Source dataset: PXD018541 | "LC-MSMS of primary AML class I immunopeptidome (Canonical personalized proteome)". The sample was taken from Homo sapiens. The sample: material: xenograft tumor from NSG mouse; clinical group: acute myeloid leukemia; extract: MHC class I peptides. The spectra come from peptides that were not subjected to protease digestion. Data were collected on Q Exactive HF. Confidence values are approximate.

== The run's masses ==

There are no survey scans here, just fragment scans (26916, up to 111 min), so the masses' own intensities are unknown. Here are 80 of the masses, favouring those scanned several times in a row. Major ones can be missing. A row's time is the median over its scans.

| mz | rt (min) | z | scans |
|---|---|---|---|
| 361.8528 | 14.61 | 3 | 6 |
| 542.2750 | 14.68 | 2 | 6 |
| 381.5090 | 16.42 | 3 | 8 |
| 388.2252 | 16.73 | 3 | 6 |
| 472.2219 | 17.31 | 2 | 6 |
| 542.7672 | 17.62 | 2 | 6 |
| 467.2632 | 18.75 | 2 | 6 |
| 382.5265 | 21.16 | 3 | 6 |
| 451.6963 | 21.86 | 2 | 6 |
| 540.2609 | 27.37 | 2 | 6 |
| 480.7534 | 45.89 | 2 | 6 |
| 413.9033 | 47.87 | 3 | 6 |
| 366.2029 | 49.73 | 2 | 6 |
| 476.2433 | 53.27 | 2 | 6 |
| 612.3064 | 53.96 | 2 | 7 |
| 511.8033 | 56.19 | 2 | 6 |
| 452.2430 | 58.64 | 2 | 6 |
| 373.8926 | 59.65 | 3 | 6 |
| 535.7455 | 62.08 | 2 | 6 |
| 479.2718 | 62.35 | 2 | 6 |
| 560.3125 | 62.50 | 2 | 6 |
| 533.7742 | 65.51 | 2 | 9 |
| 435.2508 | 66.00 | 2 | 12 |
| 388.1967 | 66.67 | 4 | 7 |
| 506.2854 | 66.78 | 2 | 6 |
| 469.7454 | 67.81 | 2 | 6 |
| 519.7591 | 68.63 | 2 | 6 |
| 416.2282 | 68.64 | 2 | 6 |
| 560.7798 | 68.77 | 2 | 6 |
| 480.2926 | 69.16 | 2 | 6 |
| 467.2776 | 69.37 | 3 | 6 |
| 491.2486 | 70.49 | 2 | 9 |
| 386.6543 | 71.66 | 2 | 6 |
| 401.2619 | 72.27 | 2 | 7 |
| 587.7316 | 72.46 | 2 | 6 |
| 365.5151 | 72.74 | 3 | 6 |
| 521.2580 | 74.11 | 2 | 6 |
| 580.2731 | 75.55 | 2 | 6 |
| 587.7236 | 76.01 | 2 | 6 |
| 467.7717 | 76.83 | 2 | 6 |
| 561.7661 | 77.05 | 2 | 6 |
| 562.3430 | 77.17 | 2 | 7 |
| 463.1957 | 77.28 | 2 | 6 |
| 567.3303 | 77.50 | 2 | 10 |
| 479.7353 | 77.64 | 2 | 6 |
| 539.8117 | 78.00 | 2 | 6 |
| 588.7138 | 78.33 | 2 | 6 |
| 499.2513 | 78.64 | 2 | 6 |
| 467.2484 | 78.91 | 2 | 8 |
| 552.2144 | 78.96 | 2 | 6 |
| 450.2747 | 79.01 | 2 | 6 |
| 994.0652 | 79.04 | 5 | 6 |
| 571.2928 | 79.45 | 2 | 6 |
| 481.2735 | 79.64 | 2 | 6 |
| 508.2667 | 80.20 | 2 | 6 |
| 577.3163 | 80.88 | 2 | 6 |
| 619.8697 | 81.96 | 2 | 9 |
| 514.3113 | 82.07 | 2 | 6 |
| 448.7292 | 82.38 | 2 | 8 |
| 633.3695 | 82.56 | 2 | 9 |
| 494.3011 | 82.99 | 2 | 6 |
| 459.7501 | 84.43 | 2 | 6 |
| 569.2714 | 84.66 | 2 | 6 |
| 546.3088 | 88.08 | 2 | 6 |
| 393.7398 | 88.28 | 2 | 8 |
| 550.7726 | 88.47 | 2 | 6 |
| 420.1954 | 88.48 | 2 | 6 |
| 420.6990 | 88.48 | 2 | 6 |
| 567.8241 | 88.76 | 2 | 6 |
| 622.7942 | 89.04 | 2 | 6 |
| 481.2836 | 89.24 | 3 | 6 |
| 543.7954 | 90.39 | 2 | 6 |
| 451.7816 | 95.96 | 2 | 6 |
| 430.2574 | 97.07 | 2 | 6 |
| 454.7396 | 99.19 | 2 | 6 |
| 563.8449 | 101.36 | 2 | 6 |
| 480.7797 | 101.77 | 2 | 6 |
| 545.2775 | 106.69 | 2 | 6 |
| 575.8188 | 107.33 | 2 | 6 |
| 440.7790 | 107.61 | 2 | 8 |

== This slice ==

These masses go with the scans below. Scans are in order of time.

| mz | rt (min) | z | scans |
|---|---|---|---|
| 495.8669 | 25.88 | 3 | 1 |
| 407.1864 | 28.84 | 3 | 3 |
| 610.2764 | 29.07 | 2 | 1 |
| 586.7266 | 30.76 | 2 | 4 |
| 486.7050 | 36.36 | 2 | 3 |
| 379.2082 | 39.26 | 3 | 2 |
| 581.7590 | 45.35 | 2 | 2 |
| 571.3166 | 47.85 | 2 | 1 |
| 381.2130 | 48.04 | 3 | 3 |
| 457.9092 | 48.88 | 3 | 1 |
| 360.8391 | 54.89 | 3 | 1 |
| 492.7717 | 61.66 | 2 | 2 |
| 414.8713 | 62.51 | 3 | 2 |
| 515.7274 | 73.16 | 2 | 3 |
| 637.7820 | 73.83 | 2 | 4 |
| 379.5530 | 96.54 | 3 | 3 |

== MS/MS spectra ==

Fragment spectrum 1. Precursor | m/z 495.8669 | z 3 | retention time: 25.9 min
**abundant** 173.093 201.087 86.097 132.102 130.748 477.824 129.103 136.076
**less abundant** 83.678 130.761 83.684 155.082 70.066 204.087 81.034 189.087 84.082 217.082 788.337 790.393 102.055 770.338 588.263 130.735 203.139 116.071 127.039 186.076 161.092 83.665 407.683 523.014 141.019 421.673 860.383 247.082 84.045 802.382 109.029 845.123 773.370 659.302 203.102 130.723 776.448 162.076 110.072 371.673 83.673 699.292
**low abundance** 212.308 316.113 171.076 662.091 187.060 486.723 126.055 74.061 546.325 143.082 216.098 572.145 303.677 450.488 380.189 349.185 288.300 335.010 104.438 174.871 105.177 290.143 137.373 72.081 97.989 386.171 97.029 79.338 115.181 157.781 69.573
Best hit: unassigned

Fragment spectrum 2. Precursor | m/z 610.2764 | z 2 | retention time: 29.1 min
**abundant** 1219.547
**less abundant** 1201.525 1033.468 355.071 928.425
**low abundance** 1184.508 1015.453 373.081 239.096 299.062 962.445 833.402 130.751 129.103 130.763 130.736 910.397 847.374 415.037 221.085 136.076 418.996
Best hit: QEENRRDSW, probability 90%
Fragment assignments: y6+ (833.402); b7-H2O+ (910.397); b7+ (928.425); y7+ (962.445); b8+ (1015.453); prec+ (1219.547)

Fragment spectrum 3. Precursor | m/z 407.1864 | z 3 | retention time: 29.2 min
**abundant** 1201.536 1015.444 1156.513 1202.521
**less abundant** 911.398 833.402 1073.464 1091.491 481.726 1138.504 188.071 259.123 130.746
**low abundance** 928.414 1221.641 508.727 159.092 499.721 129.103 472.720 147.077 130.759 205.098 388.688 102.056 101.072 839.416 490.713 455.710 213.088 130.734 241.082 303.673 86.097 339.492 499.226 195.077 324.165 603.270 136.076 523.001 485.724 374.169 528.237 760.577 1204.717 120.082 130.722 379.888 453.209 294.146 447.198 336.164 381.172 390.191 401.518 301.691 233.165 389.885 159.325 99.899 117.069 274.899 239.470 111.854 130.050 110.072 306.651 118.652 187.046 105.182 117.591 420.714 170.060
Same neutral mass as scan 2, at another charge and at about the same time. The peaks in common include that scan's b7+, b8+ and y6+.
Best hit: QEENRRDSW, probability 99%
Fragment assignments: a1+ (101.072); immonium E (102.056); immonium W (159.092); y1+ (205.098); b2-NH3+ (241.082); prec-NH3+++ (401.518); b7-H2O++ (455.710); y7-H2O++ (472.720); y7++ (481.726); b8-H2O++ (499.226); b8-NH3++ (499.721); y6+ (833.402); b7-NH3+ (911.398); b7+ (928.414); b8+ (1015.444); y8-H2O+ (1073.464); y8+ (1091.491)

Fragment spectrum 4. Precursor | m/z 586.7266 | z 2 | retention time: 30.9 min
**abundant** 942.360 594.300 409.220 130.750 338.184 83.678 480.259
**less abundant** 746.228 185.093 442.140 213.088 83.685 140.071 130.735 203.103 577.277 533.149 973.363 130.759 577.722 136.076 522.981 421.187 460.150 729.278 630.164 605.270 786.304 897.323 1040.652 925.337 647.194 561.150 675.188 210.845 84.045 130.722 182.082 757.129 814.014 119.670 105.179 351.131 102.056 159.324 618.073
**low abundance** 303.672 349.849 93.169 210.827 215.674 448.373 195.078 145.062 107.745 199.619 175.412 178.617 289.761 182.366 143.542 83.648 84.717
Best hit: unassigned

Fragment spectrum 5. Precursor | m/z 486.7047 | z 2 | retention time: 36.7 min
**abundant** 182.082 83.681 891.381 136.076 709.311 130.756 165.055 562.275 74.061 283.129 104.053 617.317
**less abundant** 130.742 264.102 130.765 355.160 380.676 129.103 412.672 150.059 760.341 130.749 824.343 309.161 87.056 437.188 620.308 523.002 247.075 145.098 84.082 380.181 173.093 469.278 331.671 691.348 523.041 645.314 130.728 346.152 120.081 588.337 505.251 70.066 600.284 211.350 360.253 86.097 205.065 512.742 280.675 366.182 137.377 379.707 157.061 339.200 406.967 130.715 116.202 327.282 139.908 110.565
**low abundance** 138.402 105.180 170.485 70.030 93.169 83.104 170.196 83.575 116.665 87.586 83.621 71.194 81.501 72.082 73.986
Best hit: no peptide assigned

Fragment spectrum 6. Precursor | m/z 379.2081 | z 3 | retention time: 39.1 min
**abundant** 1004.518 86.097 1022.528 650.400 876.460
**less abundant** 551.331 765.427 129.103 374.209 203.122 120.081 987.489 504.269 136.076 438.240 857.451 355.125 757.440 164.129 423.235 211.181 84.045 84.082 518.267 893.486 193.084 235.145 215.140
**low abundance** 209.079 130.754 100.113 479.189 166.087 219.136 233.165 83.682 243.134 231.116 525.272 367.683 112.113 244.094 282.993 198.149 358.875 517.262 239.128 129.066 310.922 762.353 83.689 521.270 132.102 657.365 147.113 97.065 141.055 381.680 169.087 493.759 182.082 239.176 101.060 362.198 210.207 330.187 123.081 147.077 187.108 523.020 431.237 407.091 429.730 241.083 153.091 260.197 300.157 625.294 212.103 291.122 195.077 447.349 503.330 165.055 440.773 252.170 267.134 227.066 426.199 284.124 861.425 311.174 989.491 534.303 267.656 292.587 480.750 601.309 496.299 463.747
Best hit: IEQDVKRTF, probability 99%
Fragment assignments: immonium E-H2O (84.045); immonium K-NH3 (84.082); immonium L/I (86.097); immonium F (120.081); y1+ (166.087); a2+ (215.140); b2+ (243.134); QD internal (244.094); y2+ (267.134); y4-NH3++ (267.656); y6-H2O++ (374.209); y3+ (423.235); y7-H2O++ (438.240); y4-NH3+ (534.303); y4+ (551.331); y5+ (650.400); y6+ (765.427); y7-NH3+ (876.460); y7+ (893.486); y8-H2O+ (1004.518); y8+ (1022.528)

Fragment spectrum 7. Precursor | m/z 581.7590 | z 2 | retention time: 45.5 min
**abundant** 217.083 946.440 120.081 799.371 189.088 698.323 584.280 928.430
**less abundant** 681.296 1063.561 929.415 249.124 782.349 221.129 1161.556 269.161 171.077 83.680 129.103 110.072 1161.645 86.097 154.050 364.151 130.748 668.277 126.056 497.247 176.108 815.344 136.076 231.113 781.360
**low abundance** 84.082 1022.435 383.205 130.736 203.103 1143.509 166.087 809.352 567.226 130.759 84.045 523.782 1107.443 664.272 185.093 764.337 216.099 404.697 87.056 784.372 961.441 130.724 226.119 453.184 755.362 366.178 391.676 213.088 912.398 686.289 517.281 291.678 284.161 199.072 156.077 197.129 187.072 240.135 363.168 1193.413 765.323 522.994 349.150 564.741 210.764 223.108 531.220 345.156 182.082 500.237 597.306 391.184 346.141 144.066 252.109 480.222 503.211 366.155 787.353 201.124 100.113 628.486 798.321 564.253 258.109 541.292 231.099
Best hit: SEFTNSNNHL, probability 99%
Fragment assignments: immonium E-H2O (84.045); immonium L/I (86.097); immonium N (87.056); immonium H (110.072); immonium F (120.081); a2+ (189.088); b2-H2O+ (199.072); TN internal (216.099); b2+ (217.083); FT-CO internal (221.129); FT-H2O internal (231.113); FT internal (249.124); NH internal (252.109); y2+ (269.161); FTN-H2O internal (345.156); b3-H2O+ (346.141); FTN internal (363.168); b3+ (364.151); NNH internal (366.155); y3-NH3+ (366.178); y3+ (383.205); y7-H2O++ (391.184); y7-NH3++ (391.676); SNNH internal (453.184); y4-NH3+ (480.222); y4+ (497.247); y5+ (584.280); y6-NH3+ (681.296); y6+ (698.323); y7-H2O+ (781.360); y7-NH3+ (782.349); y7+ (799.371); y8-H2O+ (928.430); y8-NH3+ (929.415); y8+ (946.440)

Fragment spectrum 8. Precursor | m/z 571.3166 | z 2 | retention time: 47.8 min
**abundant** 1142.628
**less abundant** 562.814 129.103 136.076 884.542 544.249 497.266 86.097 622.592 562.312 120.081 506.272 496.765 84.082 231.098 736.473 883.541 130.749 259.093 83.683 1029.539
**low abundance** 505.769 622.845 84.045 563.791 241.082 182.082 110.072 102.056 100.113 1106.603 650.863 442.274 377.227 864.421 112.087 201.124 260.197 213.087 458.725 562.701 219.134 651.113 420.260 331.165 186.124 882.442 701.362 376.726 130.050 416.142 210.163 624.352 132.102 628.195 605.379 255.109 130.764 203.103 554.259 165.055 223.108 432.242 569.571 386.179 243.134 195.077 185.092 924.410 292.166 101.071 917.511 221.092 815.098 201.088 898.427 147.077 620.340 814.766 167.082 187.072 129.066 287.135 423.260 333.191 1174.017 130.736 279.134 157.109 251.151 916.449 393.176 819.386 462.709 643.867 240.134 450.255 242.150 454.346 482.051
Best hit: EEFGKKYKL, probability 99%
Fragment assignments: immonium E-H2O (84.045); immonium K-NH3 (84.082); immonium L/I (86.097); a1+ (102.056); immonium F (120.081); y1+ (132.102); immonium Y (136.076); a2+ (231.098); b2-H2O+ (241.082); b2+ (259.093); y2+ (260.197); b5-H2O++ (287.135); FGK internal (333.191); KKY internal (420.260); y3+ (423.260); y7++ (442.274); b8-H2O++ (496.765); b8++ (505.769); prec-H2O++ (562.312); b6-H2O+ (701.362); y6+ (736.473); b7-H2O+ (864.421); b7+ (882.442); y7+ (883.541)

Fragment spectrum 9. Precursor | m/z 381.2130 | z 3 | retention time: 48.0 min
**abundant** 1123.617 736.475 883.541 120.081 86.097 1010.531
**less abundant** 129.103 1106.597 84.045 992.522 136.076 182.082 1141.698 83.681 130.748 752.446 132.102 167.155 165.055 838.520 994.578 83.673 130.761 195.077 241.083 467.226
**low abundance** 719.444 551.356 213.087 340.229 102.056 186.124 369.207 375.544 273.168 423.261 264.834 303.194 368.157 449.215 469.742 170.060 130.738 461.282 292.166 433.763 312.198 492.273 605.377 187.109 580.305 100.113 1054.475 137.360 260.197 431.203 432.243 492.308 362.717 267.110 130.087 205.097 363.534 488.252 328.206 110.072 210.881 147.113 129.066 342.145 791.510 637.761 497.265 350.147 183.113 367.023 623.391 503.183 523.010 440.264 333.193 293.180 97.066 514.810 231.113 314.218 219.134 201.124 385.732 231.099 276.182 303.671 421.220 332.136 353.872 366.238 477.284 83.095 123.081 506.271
Same neutral mass as scan 8, in a different charge state and at about the same time. Recurring here: scan 8's y1+, y2+, y3+, y6+ and y7+.
Best hit: EEFGKKYKL, probability 99%
Fragment assignments: immonium E-H2O (84.045); immonium L/I (86.097); a1+ (102.056); immonium F (120.081); y1+ (132.102); immonium Y (136.076); GK internal (186.124); FG internal (205.097); a2+ (231.099); b2-H2O+ (241.083); y2+ (260.197); y4++ (276.182); KY internal (292.166); GKK internal (314.218); FGK internal (333.193); y5++ (340.229); y3+ (423.261); y7-NH3++ (433.763); GKKY internal (477.284); y4+ (551.356); y6-NH3+ (719.444); y6+ (736.475); y7+ (883.541); b8-H2O+ (992.522); y8-H2O+ (994.578); b8+ (1010.531)

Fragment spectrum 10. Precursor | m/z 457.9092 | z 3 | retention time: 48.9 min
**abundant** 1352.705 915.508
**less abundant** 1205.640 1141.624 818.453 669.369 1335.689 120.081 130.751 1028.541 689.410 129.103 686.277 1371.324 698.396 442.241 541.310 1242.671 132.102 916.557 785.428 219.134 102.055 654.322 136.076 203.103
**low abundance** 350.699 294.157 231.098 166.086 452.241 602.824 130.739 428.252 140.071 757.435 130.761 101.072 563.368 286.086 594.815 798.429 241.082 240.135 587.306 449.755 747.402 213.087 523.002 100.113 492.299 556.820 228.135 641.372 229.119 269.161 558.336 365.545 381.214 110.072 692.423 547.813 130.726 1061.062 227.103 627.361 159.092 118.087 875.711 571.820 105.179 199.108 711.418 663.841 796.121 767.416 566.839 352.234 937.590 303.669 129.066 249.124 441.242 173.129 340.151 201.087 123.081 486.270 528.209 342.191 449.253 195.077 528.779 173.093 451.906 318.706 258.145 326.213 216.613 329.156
Best hit: ETIGRDLHRQF, probability 99%
Fragment assignments: immonium Q (101.072); a1+ (102.055); immonium H (110.072); immonium F (120.081); y1+ (166.086); a2+ (203.103); b2-H2O+ (213.087); b2+ (231.098); y4++ (294.157); GRD internal (329.156); y5++ (350.699); y9+++ (381.214); IGRD internal (442.241); prec-H2O+++ (451.906); y4+ (587.306); b10-H2O++ (594.815); b6-H2O+ (654.322); y8+ (1028.541); y9+ (1141.624); y10+ (1242.671)

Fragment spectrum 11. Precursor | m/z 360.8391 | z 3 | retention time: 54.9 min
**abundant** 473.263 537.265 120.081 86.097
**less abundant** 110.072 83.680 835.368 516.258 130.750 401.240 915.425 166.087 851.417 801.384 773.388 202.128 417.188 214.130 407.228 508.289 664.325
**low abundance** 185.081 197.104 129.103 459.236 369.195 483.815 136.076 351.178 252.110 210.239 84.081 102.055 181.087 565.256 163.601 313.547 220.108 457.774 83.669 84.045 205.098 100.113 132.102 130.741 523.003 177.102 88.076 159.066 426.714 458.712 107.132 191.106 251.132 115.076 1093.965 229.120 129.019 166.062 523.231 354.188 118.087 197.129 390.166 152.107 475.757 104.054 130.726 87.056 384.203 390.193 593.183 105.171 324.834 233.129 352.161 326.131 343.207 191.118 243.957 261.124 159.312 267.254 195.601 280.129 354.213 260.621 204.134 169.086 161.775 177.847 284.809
Best hit: GRM[Oxidation]GFVHNF, probability 99%
Fragment assignments: immonium N (87.056); immonium M (104.054); immonium H (110.072); immonium F (120.081); y1+ (166.087); b3++ (181.087); b2-NH3+ (197.104); b2+ (214.130); y2+ (280.129); VHN internal (351.178); y6-NH3++ (352.161); b4-CH4SO+ (354.188); FVH internal (384.203); y3+ (417.188); y4+ (516.258); a5+ (537.265); b5+ (565.256); b6+ (664.325); a7+ (773.388); b7+ (801.384); b8+ (915.425)

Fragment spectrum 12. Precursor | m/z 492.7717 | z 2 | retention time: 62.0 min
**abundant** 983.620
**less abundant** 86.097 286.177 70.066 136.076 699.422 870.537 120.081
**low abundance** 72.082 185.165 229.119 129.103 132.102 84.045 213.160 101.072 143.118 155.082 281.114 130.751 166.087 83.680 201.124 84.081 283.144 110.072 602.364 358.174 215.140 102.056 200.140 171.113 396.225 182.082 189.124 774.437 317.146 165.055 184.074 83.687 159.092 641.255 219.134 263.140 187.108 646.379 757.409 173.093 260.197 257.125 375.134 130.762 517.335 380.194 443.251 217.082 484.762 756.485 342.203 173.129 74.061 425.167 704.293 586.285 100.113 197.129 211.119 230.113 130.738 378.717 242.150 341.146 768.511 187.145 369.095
Best hit: VEITQQPGL, probability 99%
Fragment assignments: immonium P (70.066); immonium V (72.082); immonium T (74.061); immonium E-H2O (84.045); immonium L/I (86.097); immonium Q (101.072); immonium E (102.056); y1+ (132.102); y2-H2O+ (171.113); y2+ (189.124); a2+ (201.124); b2+ (229.119); y3+ (286.177); b3+ (342.203); TQQ internal (358.174); y4-H2O+ (396.225); b4+ (443.251)

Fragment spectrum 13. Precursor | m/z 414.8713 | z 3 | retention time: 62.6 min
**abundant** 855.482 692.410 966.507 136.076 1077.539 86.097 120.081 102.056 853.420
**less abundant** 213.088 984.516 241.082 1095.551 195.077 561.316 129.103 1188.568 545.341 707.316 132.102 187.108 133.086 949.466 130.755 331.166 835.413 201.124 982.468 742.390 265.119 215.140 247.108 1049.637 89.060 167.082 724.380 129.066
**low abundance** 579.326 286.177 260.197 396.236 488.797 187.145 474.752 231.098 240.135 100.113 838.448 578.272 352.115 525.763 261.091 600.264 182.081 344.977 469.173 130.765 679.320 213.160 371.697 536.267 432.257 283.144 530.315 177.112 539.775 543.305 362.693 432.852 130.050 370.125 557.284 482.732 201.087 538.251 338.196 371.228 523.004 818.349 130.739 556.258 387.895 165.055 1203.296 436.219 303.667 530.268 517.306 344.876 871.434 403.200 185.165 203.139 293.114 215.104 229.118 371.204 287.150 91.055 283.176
Best hit: EEEYFREKL, probability 99%
Fragment assignments: immonium L/I (86.097); a1+ (102.056); immonium F (120.081); y1+ (132.102); immonium Y (136.076); a2+ (231.098); b2-H2O+ (241.082); y2+ (260.197); EY-CO internal (265.119); EY internal (293.114); y5-NH3++ (338.196); b3-H2O+ (370.125); y3-H2O+ (371.228); y4+ (545.341); b8++ (556.258); y8++ (557.284); FREK internal (561.316); y5+ (692.410); y6-NH3+ (838.448); y6+ (855.482); y7-H2O+ (966.507); y7+ (984.516); y8-H2O+ (1095.551)

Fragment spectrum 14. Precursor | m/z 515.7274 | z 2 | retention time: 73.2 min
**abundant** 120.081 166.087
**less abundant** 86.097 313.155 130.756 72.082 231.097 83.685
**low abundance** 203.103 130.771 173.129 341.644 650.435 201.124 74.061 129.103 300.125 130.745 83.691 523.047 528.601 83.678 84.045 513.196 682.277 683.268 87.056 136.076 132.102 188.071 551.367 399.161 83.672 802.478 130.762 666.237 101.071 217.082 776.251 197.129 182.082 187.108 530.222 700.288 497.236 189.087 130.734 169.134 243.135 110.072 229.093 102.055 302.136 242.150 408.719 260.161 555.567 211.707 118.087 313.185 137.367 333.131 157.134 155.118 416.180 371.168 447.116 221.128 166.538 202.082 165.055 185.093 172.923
Best hit: TEANNSTFF, probability 99%
Fragment assignments: a1+ (74.061); immonium E-H2O (84.045); immonium N (87.056); immonium E (102.055); immonium F (120.081); y1+ (166.087); ST internal (189.087); NS internal (202.082); a2+ (203.103); NN internal (229.093); b2+ (231.097); b3+ (302.136); y2+ (313.155); b4+ (416.180); b5-NH3+ (513.196); b5+ (530.222); b7-H2O+ (700.288)

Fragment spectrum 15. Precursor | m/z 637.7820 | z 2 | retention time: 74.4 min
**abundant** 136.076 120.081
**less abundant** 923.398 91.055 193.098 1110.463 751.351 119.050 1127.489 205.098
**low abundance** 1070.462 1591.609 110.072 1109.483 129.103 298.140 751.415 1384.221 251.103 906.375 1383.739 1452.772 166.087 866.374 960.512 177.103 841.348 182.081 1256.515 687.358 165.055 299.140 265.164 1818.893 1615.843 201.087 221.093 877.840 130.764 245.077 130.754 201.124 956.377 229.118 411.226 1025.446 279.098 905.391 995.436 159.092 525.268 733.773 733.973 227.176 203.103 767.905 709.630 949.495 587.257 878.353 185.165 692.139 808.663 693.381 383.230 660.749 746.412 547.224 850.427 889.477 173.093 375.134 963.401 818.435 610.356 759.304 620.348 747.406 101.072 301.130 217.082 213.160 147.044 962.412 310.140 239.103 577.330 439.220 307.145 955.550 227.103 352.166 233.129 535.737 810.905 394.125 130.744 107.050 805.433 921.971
Best hit: FGFGDSRGGGGNF, probability 99%
Fragment assignments: immonium F (120.081); y1+ (166.087); a2+ (177.103); b2+ (205.098); b3+ (352.166); y11++ (535.737); y8+ (751.351); y9+ (866.374); y10-H2O+ (905.391); y10-NH3+ (906.375); y10+ (923.398); b11+ (995.436); y11+ (1070.462); b12+ (1109.483); y12-NH3+ (1110.463); y12+ (1127.489)

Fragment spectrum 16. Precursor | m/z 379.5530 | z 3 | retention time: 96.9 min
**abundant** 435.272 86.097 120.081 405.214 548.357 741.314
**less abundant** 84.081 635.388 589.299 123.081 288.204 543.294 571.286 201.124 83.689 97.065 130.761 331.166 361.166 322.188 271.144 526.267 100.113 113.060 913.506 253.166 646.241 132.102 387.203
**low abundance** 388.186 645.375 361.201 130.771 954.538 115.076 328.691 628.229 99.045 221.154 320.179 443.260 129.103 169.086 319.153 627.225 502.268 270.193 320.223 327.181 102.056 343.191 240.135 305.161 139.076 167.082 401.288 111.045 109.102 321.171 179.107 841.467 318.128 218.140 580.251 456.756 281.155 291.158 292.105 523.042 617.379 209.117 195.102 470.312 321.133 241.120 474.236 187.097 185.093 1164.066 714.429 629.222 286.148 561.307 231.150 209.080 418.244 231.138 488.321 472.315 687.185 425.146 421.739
Best hit: KEFPSILRF, probability 99%
Fragment assignments: immonium K-NH3 (84.081); immonium L/I (86.097); immonium E (102.056); immonium F (120.081); PS-H2O internal (167.082); PS internal (185.093); SI internal (201.124); y3++ (218.140); b2-H2O+ (240.135); b2-NH3+ (241.120); LR internal (270.193); b5-H2O++ (286.148); y2-NH3+ (305.161); y2+ (322.188); b3-H2O+ (387.203); b3-NH3+ (388.186); b3+ (405.214); y3-NH3+ (418.244); y3+ (435.272); SILR internal (470.312); b4+ (502.268); y4+ (548.357); a5+ (561.307); b5-H2O+ (571.286); b5+ (589.299); y5-H2O+ (617.379); y5+ (635.388); y6-H2O+ (714.429); b8-NH3+ (954.538)

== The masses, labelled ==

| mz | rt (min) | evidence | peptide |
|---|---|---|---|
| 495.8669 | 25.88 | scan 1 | unknown |
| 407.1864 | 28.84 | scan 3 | QEENRRDSW |
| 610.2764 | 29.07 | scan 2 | QEENRRDSW |
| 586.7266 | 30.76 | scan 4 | unknown |
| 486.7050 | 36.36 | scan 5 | unknown |
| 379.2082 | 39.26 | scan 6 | IEQDVKRTF |
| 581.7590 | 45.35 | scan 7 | SEFTNSNNHL |
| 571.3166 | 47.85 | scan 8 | EEFGKKYKL |
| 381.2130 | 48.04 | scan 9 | EEFGKKYKL |
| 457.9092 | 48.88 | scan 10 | ETIGRDLHRQF |
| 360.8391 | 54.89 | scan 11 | GRM[Oxidation]GFVHNF |
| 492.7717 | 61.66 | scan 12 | VEITQQPGL |
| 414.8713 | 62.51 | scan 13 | EEEYFREKL |
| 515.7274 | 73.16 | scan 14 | TEANNSTFF |
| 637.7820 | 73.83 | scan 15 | FGFGDSRGGGGNF |
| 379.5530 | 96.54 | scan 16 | KEFPSILRF |